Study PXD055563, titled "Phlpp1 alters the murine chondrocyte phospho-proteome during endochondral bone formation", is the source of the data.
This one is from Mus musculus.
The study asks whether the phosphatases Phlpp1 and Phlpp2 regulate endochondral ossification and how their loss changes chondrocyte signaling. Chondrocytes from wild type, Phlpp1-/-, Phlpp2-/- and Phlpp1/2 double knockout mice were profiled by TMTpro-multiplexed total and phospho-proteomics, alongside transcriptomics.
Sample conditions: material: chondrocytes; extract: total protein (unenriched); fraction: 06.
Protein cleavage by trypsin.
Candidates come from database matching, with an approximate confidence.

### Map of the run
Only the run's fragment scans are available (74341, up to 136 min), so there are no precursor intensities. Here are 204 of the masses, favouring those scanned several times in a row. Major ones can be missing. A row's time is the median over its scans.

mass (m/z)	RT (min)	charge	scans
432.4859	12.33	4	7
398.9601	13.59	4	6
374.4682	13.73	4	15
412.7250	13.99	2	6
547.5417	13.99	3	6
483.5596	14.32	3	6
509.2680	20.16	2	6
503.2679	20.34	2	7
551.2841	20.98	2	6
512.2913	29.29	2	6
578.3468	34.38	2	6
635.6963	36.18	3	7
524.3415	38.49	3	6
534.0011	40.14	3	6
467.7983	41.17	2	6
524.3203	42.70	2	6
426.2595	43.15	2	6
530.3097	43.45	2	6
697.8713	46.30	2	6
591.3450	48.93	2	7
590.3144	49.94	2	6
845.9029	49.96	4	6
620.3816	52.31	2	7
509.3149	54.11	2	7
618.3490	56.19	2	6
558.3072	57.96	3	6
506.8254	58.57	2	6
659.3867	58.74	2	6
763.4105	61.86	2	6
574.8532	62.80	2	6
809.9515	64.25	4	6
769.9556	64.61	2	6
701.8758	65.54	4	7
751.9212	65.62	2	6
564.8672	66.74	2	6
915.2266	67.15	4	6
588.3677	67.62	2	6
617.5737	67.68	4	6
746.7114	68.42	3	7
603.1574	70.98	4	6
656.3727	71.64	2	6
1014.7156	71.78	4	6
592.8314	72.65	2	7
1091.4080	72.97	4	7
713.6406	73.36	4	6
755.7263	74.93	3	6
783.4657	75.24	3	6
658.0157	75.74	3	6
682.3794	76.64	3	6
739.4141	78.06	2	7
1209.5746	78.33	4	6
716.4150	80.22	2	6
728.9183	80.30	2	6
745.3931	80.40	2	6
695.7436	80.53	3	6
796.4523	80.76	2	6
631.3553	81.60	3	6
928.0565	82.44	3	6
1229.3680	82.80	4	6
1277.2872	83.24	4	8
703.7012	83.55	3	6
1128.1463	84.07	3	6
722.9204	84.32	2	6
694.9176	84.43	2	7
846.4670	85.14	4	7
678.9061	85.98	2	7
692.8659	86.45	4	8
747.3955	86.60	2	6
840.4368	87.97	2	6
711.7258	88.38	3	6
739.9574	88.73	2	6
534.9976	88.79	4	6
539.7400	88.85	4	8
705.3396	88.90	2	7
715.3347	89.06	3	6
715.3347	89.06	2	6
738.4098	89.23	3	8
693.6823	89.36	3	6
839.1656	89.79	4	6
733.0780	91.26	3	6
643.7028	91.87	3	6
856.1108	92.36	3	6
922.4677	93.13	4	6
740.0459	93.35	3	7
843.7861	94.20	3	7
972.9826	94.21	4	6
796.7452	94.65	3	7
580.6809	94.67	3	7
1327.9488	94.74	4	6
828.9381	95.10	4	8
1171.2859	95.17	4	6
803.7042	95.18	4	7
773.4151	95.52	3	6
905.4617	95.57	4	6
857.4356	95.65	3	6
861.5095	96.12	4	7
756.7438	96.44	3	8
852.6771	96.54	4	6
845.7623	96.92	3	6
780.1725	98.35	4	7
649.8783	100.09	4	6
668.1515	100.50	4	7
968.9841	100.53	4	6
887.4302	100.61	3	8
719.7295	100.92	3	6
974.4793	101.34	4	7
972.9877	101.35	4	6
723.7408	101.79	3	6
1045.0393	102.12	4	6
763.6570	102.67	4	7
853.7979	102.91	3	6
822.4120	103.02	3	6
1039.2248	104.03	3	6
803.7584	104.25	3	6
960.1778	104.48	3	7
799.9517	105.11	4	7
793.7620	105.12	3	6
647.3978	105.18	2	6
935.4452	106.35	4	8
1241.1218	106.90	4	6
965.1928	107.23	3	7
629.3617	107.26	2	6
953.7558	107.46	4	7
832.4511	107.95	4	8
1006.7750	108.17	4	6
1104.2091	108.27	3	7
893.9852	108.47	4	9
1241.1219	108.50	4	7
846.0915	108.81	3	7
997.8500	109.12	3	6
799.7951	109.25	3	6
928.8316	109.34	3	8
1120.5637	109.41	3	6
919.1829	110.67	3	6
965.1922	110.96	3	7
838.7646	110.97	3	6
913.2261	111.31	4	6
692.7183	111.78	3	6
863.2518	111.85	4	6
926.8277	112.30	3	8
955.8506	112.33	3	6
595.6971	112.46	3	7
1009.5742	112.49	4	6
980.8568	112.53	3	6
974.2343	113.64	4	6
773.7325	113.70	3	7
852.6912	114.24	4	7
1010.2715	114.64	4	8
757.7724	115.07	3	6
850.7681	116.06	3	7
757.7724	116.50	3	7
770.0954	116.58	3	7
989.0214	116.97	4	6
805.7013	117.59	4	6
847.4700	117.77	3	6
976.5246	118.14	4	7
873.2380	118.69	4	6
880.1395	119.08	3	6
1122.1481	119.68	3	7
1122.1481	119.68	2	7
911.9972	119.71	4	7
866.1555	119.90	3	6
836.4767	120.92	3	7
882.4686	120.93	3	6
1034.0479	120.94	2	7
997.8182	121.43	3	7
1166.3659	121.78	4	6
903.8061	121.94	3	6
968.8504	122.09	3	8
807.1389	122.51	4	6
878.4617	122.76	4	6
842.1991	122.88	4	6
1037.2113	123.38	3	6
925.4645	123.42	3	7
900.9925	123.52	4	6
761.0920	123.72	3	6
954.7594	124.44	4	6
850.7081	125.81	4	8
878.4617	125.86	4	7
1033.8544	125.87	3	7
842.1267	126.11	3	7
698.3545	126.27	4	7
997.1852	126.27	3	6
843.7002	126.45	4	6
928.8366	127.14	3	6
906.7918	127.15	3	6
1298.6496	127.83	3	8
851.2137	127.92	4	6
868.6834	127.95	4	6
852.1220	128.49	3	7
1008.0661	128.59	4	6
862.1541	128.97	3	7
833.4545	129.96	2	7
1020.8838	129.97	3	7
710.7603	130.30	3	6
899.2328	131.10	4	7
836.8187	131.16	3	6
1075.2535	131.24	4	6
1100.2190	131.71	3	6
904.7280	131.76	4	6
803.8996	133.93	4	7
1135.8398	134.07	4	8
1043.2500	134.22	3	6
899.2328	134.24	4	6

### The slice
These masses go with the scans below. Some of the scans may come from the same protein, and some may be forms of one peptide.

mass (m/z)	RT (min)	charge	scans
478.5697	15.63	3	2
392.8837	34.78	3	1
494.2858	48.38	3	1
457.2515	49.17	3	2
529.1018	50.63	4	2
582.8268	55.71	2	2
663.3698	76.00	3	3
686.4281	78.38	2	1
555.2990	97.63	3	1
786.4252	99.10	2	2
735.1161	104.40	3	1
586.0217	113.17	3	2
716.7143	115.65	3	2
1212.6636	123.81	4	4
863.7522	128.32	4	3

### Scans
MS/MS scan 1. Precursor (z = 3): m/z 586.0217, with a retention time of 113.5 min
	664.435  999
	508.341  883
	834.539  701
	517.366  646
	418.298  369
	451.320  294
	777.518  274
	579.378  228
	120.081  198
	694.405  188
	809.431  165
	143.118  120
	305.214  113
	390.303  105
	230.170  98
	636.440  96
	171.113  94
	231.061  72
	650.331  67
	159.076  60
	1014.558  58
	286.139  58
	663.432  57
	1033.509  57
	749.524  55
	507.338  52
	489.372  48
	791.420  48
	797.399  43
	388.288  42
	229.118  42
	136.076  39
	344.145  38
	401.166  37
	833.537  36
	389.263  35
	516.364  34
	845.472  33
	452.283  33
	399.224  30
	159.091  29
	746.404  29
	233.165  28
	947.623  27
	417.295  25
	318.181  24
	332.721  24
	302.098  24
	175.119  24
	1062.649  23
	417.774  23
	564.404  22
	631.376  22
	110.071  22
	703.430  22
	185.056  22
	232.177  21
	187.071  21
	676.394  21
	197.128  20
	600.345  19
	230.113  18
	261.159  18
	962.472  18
Fragment matches: y1 +K(+304.21) 451.320 | y2 +G 508.341 | y3 +A 579.378 | y4 +N(+0.98) 694.405 | y5 +D 809.431 | b1 +(+304.21)-L 418.298 | b2 +V 517.366 | b3 +F 664.435 | b4 +L 777.518 | b5 +G 834.539 | b6 +L 947.623 | b7 +D 1062.649 | y4-H2O 676.394 | y5-H2O 791.420 | a1 390.303 | a2 489.372 | a3 636.440 | a4 749.524 | int(LG-CO) 143.118 | int(N(+0.98)A-CO) 159.076 | int(LG) 171.113 | int(N(+0.98)A) 187.071 | int(LD) 229.118 | int(DN(+0.98)) 231.061 | int(FL-CO) 233.165 | int(FL) 261.159 | int(GLD) 286.139 | int(DN(+0.98)A) 302.098 | int(FLG) 318.181 | int(LDN(+0.98)) 344.145 | int(LGLD) 399.224 | int(GLDN(+0.98)) 401.166 | immonium F 120.081 | tag ion 305.214
Possible sequences:
* (+304.21)-LVFLGLDN(+0.98)AGK(+304.21) | 0.99
Source protein: Small COPII coat GTPase SAR1A (Sar1a, P36536) (or a close relative)

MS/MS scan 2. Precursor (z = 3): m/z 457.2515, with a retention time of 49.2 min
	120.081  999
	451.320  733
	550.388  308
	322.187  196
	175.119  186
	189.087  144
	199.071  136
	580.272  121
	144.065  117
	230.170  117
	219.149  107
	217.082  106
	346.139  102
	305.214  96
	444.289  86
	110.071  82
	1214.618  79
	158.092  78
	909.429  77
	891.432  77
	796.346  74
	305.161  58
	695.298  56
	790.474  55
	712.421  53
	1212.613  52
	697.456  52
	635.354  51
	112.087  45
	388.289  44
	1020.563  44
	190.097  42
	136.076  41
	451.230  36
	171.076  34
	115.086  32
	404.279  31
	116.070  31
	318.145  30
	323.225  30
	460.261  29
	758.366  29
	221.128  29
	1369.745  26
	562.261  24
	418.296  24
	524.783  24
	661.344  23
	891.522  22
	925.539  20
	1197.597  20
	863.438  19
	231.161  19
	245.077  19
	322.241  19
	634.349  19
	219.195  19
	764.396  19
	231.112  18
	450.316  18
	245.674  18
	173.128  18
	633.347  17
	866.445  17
Fragment matches: y1 +R 175.119 | y2 +F 322.187 | y3 +E 451.230 | y4 +E 580.272 | y5 +D 695.298 | y6 +T 796.346 | y7 +L 909.429 | b1++ +(+304.21)-R 231.161 | b4 +LTD 790.474 | b5++ +E 460.261 | b6++ +E 524.783 | y1-NH3 158.092 | y2-NH3 305.161 | y4-H2O 562.261 | precursor 1369.745 | immonium R-NH3 112.087 | immonium F 120.081 | tag ion 305.214
Possible sequences:
* (+304.21)-RLTDEEFR | 0.99
Source protein: Transient receptor potential cation channel subfamily V member 4 (Trpv4, Q9EPK8)

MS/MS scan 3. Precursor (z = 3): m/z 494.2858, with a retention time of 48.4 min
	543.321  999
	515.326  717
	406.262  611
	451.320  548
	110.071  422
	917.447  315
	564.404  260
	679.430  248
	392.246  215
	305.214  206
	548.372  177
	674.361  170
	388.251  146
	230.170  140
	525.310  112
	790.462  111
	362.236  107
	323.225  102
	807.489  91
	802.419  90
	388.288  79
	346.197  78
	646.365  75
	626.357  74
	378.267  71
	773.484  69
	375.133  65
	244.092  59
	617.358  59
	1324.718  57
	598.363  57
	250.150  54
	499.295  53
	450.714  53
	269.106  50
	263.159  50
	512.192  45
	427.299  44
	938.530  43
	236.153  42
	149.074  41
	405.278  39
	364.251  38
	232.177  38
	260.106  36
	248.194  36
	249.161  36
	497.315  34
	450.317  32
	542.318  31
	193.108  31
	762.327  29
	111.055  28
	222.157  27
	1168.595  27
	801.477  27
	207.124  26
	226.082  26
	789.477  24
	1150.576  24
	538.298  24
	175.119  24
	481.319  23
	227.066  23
Fragment matches: y1 +K(+304.21) 451.320 | y2 +L 564.404 | y3 +D 679.430 | y4 +Q 807.489 | y5 +M 938.530 | y6++ +H 538.298 | b1 +(+304.21)-T 406.262 | b2 +H 543.321 | b3 +M 674.361 | b4 +Q 802.419 | b5 +D 917.447 | y4-H2O 789.477 | y4-NH3 790.462 | b2-H2O 525.310 | b2-H2O++ 263.159 | b5-NH3++ 450.714 | a1 378.267 | a2 515.326 | a3 646.365 | int(QD) 244.092 | int(MQ) 260.106 | int(HM) 269.106 | int(MQD) 375.133 | int(HMQD) 512.192 | immonium H 110.071 | tag ion 305.214
Possible sequences:
* (+304.21)-THMQDLK(+304.21) | 0.99
Source protein: Septin-7 (Septin7, O55131) (or a close relative)

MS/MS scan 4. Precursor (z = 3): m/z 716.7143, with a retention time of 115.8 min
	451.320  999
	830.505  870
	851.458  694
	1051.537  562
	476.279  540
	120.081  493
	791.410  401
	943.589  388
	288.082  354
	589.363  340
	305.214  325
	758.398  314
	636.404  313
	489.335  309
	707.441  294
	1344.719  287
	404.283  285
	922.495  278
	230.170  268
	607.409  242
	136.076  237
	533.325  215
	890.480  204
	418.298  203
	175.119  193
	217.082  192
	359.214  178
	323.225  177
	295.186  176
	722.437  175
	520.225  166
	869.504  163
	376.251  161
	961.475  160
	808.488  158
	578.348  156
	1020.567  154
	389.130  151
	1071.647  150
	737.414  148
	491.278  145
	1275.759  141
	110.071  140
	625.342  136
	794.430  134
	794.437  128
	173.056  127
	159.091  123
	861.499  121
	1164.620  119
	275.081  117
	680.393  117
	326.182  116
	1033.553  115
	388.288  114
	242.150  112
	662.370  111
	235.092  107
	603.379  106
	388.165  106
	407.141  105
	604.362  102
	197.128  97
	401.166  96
Fragment matches: y1 +R 175.119 | y7 758.398 | b1 +(+304.21)-A 376.251 | b2 +L 489.335 | b3 +F 636.404 | b4 +A 707.441 | b5 +T 808.488 | y3-NH3 326.182 | b7-H2O 1020.567 | immonium F 120.081 | tag ion 305.214
Possible sequences:
* (+304.21)-ALFATETFAMGINMPAR with an M+3 precursor | 0.80
Source protein: Exosome RNA helicase MTR4 (Mtrex, Q9CZU3), if the peptide is right

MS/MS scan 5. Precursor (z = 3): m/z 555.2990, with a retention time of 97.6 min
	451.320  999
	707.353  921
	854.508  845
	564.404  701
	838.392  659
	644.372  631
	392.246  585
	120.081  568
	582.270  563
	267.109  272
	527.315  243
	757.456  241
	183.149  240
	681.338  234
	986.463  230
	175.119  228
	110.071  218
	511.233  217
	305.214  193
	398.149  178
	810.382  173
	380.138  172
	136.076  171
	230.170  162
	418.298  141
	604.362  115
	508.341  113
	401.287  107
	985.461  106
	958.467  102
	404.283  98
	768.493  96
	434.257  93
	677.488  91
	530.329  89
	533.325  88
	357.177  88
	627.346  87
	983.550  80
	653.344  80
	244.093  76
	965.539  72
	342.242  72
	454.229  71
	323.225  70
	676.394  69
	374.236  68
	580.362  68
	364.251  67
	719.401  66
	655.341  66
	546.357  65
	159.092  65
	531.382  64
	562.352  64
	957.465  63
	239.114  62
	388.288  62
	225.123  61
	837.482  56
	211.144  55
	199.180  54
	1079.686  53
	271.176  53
Fragment matches: y1 +R 175.119 | y3 +LL 401.287 | y4 +E 530.329 | y5 +N 644.372 | y6 +I 757.456 | y7 +P 854.508 | y8 +E 983.550 | b2 +HE 267.109 | b3 +M 398.149 | b4 +L 511.233 | b5 +A 582.270 | b6 +V 681.338 | b7 +E 810.382 | y2-NH3 271.176 | y5-NH3 627.346 | y7-NH3 837.482 | y8-H2O 965.539 | b3-H2O 380.138 | a2 239.114 | a6 653.344 | int(INE) 357.177 | int(EPIN) 454.229 | immonium H 110.071
Possible sequences:
* HEMLAVEPINELLR | 0.99
Source protein: Transient receptor potential cation channel subfamily V member 4 (Trpv4, Q9EPK8)

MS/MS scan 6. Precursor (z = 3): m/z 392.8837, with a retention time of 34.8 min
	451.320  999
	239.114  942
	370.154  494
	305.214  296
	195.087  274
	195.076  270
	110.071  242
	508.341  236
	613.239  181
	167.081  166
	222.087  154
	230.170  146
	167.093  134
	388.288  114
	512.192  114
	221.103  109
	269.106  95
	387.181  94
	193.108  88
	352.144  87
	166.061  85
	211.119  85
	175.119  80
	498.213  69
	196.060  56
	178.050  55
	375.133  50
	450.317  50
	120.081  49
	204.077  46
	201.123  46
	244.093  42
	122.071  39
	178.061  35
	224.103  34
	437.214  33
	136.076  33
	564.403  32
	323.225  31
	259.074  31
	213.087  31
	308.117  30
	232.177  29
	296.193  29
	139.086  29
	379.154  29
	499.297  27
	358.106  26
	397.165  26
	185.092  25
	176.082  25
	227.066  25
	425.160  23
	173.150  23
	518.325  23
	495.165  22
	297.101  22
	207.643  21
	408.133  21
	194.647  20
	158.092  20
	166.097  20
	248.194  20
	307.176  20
Compared with scan 3, this peptide measures about 304.21 Da lighter. Recurring here: scan 3's y1 and y2. Moved by the same mass: scan 3's b2 to 239.114, b3 to 370.154, b4 to 498.213, b5 to 613.239.
Fragment matches: y1 +K(+304.21) 451.320 | y2 +L 564.403 | b2 +TH 239.114 | b3 +M 370.154 | b4 +Q 498.213 | b5 +D 613.239 | b2-H2O 221.103 | b3-H2O 352.144 | a2 211.119 | int(QD) 244.093 | int(HM) 269.106 | int(MQD) 375.133 | int(HMQ) 397.165 | int(HMQD) 512.192 | immonium H 110.071 | tag ion 305.214
Possible sequences:
* THMQDLK(+304.21) | 0.95
Source protein: Septin-7 (Septin7, O55131) (or a close relative)

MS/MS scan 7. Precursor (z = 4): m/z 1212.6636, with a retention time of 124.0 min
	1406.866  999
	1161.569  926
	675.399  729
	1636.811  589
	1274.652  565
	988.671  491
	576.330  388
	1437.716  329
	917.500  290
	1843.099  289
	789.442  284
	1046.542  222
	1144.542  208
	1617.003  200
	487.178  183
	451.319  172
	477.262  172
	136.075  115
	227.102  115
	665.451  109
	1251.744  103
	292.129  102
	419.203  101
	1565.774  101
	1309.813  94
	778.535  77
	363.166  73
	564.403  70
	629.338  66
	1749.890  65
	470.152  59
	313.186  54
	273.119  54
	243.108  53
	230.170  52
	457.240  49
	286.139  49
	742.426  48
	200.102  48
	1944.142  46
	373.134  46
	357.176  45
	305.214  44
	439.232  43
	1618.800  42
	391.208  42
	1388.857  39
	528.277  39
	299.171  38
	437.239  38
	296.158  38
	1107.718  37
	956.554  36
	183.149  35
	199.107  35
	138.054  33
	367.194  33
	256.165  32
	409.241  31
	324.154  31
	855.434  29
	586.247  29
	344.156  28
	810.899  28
Fragment matches: no assignments
Possible sequences: not identified

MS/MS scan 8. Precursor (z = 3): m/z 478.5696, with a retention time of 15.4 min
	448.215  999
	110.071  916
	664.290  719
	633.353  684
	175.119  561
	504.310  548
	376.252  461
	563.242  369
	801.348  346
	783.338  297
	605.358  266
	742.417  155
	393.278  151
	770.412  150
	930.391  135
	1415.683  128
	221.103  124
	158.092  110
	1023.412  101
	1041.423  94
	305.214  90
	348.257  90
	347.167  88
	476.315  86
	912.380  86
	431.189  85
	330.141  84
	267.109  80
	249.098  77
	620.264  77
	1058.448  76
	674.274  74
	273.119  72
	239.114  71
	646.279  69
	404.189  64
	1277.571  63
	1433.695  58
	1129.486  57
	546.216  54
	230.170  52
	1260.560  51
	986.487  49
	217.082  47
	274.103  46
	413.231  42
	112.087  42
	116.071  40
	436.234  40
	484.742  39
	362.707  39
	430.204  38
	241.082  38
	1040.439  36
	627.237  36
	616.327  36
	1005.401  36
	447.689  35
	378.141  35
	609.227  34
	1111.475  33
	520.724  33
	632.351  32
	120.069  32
Fragment matches: y1 +R 175.119 | y3 +GD 347.167 | y4 +T 448.215 | y5 +D 563.242 | y6 +T 664.290 | y7 +H 801.348 | y8 +E 930.391 | y9 +Q 1058.448 | b1 +(+304.21)-A 376.252 | b2 +Q 504.310 | b3 +E 633.353 | b4 +H 770.412 | b5++ +T 436.234 | b6 +D 986.487 | y1-NH3 158.092 | y2-NH3 273.119 | y3-NH3 330.141 | y4-H2O 430.204 | y4-NH3 431.189 | y5-NH3 546.216 | y6-H2O 646.279 | y7-H2O 783.338 | y8-H2O 912.380 | y9-H2O 1040.439 | y9-NH3 1041.423 | y9-H2O++ 520.724 | b3-NH3 616.327 | b6-H2O++ 484.742 | a1 348.257 | a2 476.315 | a3 605.358 | a4 742.417 | precursor 1433.695 | int(TD) 217.082 | int(HT-H2O) 221.103 | int(HT) 239.114 | int(EH-H2O) 249.098 | int(EH) 267.109 | int(DTG) 274.103 | immonium H 110.071 | immonium R-NH3 112.087 | tag ion 305.214
Possible sequences:
* (+304.21)-AQEHTDTGDR | 0.99
Source protein: Torsin-1A-interacting protein 2 (Tor1aip2, Q8BYU6)

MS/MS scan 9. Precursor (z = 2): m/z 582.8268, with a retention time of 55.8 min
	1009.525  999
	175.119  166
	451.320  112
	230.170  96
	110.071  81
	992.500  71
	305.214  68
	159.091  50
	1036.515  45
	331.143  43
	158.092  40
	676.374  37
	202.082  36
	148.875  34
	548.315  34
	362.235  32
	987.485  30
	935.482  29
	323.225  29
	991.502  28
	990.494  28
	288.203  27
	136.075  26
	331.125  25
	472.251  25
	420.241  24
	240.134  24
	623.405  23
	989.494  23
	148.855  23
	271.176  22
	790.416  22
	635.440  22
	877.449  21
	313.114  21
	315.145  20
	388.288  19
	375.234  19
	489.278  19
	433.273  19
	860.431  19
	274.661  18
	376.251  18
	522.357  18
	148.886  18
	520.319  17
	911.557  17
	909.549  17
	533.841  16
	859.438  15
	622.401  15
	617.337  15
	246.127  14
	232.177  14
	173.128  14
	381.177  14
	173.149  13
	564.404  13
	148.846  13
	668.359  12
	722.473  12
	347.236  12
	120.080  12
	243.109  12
Fragment matches: y1 +R 175.119 | y2 +I 288.203 | y3 +S 375.234 | y4 +N 489.278 | y5 +Q 617.337 | b1 +(+304.21)-G 362.235 | b2 +W 548.315 | b3 +Q 676.374 | b4 +N 790.416 | b5 +S 877.449 | y1-NH3 158.092 | y2-NH3 271.176 | y4-NH3 472.251 | b5-H2O 859.438 | a2 520.319 | immonium W 159.091 | tag ion 305.214
Possible sequences:
* (+304.21)-GWQNSIR | 0.99
Source protein: Forkhead box protein K1 (Foxk1, P42128) (or a close relative)

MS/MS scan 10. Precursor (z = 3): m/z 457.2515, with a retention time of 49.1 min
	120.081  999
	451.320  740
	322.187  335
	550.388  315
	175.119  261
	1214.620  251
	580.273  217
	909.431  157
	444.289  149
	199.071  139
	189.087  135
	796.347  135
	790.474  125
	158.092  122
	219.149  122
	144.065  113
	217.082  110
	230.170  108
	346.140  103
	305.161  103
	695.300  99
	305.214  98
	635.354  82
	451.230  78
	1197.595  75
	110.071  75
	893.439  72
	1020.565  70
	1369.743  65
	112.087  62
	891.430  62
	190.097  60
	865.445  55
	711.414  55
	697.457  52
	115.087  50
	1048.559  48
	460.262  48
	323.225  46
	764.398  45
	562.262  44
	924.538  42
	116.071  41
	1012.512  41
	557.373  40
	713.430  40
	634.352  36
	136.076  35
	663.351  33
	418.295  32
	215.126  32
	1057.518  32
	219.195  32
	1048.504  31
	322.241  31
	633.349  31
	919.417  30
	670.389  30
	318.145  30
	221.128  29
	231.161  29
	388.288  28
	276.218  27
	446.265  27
The same precursor as scan 2 and at about the same time. The peaks in common include that scan's b5++, y1, y2, y3, y4, y5, y6 and y7.
Fragment matches: y1 +R 175.119 | y2 +F 322.187 | y3 +E 451.230 | y4 +E 580.273 | y5 +D 695.300 | y6 +T 796.347 | y7 +L 909.431 | b1++ +(+304.21)-R 231.161 | b4 +LTD 790.474 | b5++ +E 460.262 | b6 +E 1048.559 | y1-NH3 158.092 | y2-NH3 305.161 | y4-H2O 562.262 | b2-NH3 557.373 | a6 1020.565 | precursor 1369.743 | int(TD-CO) 189.087 | int(TD-H2O) 199.071 | int(TD) 217.082 | immonium R-NH3 112.087 | immonium F 120.081 | tag ion 305.214
Possible sequences:
* (+304.21)-RLTDEEFR | 0.99
Source protein: Transient receptor potential cation channel subfamily V member 4 (Trpv4, Q9EPK8)

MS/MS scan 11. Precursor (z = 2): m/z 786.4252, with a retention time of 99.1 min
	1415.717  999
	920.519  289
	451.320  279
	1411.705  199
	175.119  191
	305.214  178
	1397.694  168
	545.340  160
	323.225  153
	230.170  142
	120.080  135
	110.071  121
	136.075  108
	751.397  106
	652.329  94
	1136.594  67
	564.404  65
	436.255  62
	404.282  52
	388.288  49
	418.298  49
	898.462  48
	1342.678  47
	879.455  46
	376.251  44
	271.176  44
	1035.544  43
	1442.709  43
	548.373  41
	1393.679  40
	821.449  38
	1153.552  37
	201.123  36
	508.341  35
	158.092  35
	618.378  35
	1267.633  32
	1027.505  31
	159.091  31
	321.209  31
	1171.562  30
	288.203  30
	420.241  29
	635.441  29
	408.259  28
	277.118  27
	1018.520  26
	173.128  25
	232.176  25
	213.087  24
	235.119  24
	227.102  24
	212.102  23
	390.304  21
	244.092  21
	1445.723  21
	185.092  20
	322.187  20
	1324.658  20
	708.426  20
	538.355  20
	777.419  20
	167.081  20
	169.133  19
Fragment matches: y1 +R 175.119 | y2 +I 288.203 | y5 +GSI 545.340 | y7 +FE 821.449 | y8 +V 920.519 | y9 +D 1035.544 | y10 +T 1136.594 | b1 +(+304.21)-M 436.255 | b3 +TD 652.329 | b4 +V 751.397 | b5 +F 898.462 | b6 +E 1027.505 | b8 +GS 1171.562 | y1-NH3 158.092 | y2-NH3 271.176 | y9-NH3 1018.520 | b8-H2O 1153.552 | a1 408.259 | precursor-H2O++ 777.419 | immonium F 120.080 | tag ion 305.214
Possible sequences:
* (+304.21)-MTDVFEGSIIR | 0.99
Source protein: Exosome RNA helicase MTR4 (Mtrex, Q9CZU3)

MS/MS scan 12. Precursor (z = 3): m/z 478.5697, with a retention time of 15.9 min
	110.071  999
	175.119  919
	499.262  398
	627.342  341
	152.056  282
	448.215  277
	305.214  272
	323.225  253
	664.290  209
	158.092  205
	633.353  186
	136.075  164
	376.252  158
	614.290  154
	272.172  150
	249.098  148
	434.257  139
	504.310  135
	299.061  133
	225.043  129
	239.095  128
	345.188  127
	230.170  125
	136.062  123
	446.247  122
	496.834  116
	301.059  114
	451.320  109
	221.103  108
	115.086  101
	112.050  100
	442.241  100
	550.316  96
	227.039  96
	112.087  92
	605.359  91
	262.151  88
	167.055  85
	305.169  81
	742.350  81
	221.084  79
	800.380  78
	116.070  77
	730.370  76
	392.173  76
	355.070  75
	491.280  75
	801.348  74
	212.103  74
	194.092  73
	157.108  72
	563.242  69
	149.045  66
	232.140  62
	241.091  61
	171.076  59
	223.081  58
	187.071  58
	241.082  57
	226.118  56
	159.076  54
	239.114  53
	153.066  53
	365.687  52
The same precursor as scan 8. The peaks in common include scan 8's b1, b2, b3, y1, y4, y5, y6 and y7.
Fragment matches: y1 +R 175.119 | y4 +TGD 448.215 | y5 +D 563.242 | y6 +T 664.290 | y7 +H 801.348 | b1 +(+304.21)-A 376.252 | b2 +Q 504.310 | b3 +E 633.353 | y1-H2O 157.108 | y1-NH3 158.092 | y7-H2O++ 392.173 | a3 605.359 | immonium H 110.071 | immonium R-NH3 112.087 | tag ion 305.214
Possible sequences:
* (+304.21)-AQEHTDTGDR | 0.99
Source protein: Torsin-1A-interacting protein 2 (Tor1aip2, Q8BYU6)

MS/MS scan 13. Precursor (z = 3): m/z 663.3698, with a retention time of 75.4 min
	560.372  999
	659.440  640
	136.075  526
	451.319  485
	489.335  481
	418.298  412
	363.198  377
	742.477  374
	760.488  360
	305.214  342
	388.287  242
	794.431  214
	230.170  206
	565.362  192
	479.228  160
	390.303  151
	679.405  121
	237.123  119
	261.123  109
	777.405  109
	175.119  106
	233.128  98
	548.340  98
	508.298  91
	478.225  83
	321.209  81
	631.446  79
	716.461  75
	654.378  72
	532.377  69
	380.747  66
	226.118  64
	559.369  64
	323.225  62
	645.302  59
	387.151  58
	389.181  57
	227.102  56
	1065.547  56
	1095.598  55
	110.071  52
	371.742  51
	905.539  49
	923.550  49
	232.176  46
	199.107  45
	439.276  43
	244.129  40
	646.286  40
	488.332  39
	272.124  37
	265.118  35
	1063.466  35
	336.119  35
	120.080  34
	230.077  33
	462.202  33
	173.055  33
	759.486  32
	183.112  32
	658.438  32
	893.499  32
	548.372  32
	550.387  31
Fragment matches: y1 +K(+304.21) 451.319 | y2 +N 565.362 | y3 +N 679.405 | y4 +D 794.431 | y5 +V 893.499 | y7 +N(+0.98)G 1065.547 | b1 +(+304.21)-L 418.298 | b2 +A 489.335 | b3 +A 560.372 | b4 +V 659.440 | b5 +T 760.488 | b6 +Y 923.550 | b8 +N(+0.98)G 1095.598 | y2-NH3 548.340 | y4-NH3 777.405 | b5-H2O 742.477 | b6-H2O 905.539 | a1 390.303 | a3 532.377 | a4 631.446 | int(N(+0.98)G) 173.055 | int(DN) 230.077 | int(TY-CO) 237.123 | int(TY) 265.118 | int(N(+0.98)GV) 272.124 | int(YN(+0.98)G) 336.119 | int(N(+0.98)GVD) 387.151 | immonium Y 136.075 | tag ion 305.214
Possible sequences:
* (+304.21)-LAAVTYN(+0.98)GVDNNK(+304.21) | 0.95
Source protein: Septin-7 (Septin7, O55131)

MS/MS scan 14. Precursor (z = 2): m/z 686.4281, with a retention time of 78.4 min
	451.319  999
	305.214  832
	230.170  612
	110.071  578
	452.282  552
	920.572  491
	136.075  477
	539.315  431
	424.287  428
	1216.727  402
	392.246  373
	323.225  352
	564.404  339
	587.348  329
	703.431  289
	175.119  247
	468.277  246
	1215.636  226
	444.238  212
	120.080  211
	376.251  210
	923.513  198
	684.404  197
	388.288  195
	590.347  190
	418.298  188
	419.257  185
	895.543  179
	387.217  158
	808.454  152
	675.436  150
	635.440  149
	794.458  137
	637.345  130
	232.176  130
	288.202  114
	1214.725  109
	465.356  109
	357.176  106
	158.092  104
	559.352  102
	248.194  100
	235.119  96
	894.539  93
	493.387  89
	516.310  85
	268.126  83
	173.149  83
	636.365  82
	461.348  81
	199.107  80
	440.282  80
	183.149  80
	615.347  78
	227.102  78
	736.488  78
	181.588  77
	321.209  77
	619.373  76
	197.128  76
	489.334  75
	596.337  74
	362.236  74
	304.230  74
Fragment matches: y1 +K(+304.21) 451.319 | y2 +I 564.404 | y3 +A 635.440 | y4 +T 736.488 | y6 +PS 920.572 | b1 +(+304.21)-F 452.282 | b3 +PS 636.365 | b5 +TA 808.454 | a1 424.287 | int(PSTA) 357.176 | immonium F 120.080 | tag ion 305.214
Possible sequences:
* (+304.21)-FPSTAIK(+304.21) | 0.99
Source protein: Forkhead box protein K1 (Foxk1, P42128)

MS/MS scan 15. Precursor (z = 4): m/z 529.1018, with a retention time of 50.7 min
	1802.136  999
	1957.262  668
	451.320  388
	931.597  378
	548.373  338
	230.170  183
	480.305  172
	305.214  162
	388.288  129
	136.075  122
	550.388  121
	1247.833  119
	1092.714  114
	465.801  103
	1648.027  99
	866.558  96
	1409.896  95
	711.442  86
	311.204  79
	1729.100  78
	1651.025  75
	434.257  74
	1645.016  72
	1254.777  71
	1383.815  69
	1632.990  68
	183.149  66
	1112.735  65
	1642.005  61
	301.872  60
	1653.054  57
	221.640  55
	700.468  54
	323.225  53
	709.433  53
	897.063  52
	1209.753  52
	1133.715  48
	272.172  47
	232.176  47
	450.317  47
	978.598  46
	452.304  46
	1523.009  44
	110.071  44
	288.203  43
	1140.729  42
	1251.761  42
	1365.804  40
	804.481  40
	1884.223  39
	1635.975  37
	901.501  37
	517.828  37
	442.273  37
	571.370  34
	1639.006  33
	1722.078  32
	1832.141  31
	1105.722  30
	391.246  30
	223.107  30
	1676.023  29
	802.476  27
Fragment matches: y1 +K(+304.21) 451.320 | y2 +P 548.373 | y6 1247.833 | b1 +(+304.21)-E 434.257 | b2 +K(+304.21) 866.558 | b4++ +PA 517.828 | b5 +V 1133.715 | a5 1105.722 | tag ion 305.214
Possible sequences:
* (+304.21)-EK(+304.21)PAVK(+304.21)PK(+304.21) | 0.99
Source protein: KRR1 small subunit processome component homolog (Krr1, Q8BGA5)

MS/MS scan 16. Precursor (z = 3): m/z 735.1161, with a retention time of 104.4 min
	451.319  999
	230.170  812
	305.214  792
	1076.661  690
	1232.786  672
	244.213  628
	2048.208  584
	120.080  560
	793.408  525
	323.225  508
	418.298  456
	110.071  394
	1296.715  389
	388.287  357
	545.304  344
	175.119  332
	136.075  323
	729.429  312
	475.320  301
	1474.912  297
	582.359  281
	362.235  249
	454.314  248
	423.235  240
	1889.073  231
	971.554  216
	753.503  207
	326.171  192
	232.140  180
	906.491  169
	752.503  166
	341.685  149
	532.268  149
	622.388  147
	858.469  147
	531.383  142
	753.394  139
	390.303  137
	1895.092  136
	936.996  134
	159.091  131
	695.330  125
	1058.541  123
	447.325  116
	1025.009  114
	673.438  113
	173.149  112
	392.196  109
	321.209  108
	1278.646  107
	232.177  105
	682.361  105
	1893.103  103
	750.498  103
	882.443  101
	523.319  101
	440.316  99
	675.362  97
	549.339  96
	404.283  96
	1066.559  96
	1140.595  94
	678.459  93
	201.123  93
Fragment matches: y1 +K(+304.21) 451.319 | y2 +M 582.359 | y3 +F 729.429 | y4 +E 858.469 | y5 +I 971.554 | y8 +PLD 1296.715 | b1 +(+304.21)-G 362.235 | b2 +L 475.320 | b3++ +K(+304.21) 454.314 | b6 +PLD 1232.786 | b7++ +I 673.438 | b8 +E 1474.912 | a2 447.325 | int(PLD) 326.171 | immonium F 120.080 | tag ion 305.214
Possible sequences:
* (+304.21)-GLK(+304.21)PLDIEFMK(+304.21) | 0.99
Source protein: Septin-7 (Septin7, O55131)

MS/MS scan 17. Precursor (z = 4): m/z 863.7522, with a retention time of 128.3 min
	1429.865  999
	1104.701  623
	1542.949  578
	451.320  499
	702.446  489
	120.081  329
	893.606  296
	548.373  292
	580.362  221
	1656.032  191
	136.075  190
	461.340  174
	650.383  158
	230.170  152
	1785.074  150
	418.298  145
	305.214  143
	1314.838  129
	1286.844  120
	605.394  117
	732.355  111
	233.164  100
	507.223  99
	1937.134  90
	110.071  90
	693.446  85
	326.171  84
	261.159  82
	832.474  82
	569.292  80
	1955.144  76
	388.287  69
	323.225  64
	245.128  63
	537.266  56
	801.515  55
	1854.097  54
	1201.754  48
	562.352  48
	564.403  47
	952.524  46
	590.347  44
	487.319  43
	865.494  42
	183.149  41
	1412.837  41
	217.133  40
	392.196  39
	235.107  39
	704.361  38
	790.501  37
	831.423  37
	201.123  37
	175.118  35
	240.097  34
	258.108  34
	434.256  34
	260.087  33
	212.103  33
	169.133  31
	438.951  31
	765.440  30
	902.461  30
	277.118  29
Fragment matches: y1 +K(+304.21) 451.320 | y2 +P 548.373 | y3 +G 605.394 | y4 +P 702.446 | y5 +V 801.515 | b3 +(+304.21)-K(+304.21)GV 893.606 | b5 +PN 1104.701 | b6 +P 1201.754 | b7 +I 1314.838 | b8 +D 1429.865 | b9 +L 1542.949 | b10 +L 1656.032 | b11 +E 1785.074 | b4-NH3++ 487.319 | b8-NH3 1412.837 | b12-H2O 1854.097 | b13-H2O 1955.144 | a7 1286.844 | int(PN) 212.103 | int(PID) 326.171 | int(PNPID) 537.266 | immonium Y 136.075 | tag ion 305.214
Possible sequences:
* (+304.21)-K(+304.21)GVPNPIDLLESTLYESSVVPGPK(+304.21) | 0.99
Source protein: Transient receptor potential cation channel subfamily V member 4 (Trpv4, Q9EPK8)

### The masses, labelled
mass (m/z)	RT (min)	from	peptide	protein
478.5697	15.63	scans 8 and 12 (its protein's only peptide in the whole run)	(+304.21)-AQEHTDTGDR	Tor1aip2 (rests on one peptide)
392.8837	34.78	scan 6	THMQDLK(+304.21)	Septin7 (or a close relative)
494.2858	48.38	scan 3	(+304.21)-THMQDLK(+304.21)	Septin7 (or a close relative)
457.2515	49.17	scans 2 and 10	(+304.21)-RLTDEEFR	Trpv4
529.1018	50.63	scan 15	(+304.21)-EK(+304.21)PAVK(+304.21)PK(+304.21)	Krr1
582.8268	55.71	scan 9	(+304.21)-GWQNSIR	Foxk1 (or a close relative)
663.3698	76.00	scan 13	(+304.21)-LAAVTYN(+0.98)GVDNNK(+304.21)	Septin7
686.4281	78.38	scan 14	(+304.21)-FPSTAIK(+304.21)	Foxk1
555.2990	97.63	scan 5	HEMLAVEPINELLR	Trpv4
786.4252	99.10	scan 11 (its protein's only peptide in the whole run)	(+304.21)-MTDVFEGSIIR	Mtrex (rests on one peptide)
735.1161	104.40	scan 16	(+304.21)-GLK(+304.21)PLDIEFMK(+304.21)	Septin7
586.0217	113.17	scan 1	(+304.21)-LVFLGLDN(+0.98)AGK(+304.21)	Sar1a (or a close relative)
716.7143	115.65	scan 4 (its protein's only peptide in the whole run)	(+304.21)-ALFATETFAMGINMPAR with an M+3 precursor (uncertain)	Mtrex, if the peptide is right (rests on one peptide)
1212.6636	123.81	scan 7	unassigned	-
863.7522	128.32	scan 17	(+304.21)-K(+304.21)GVPNPIDLLESTLYESSVVPGPK(+304.21)	Trpv4

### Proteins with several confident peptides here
- Scans 2, 5, 10 and 17: 3 peptides of Transient receptor potential cation channel subfamily V member 4 (Trpv4, Q9EPK8). These scans cover residues 77-100, 179-186 and 447-460 of its 871 residues.
- Scans 3, 6, 13 and 16: 3 peptides of Septin-7 (Septin7, O55131). These scans cover residues 170-180, 291-297 and 313-325 of its 436 residues. 1 of the peptides could also come from a close relative.
- Scans 9 and 14: 2 peptides of Forkhead box protein K1 (Foxk1, P42128). These scans cover residues 178-184 and 334-340 of its 719 residues. 1 of the peptides could also come from a close relative.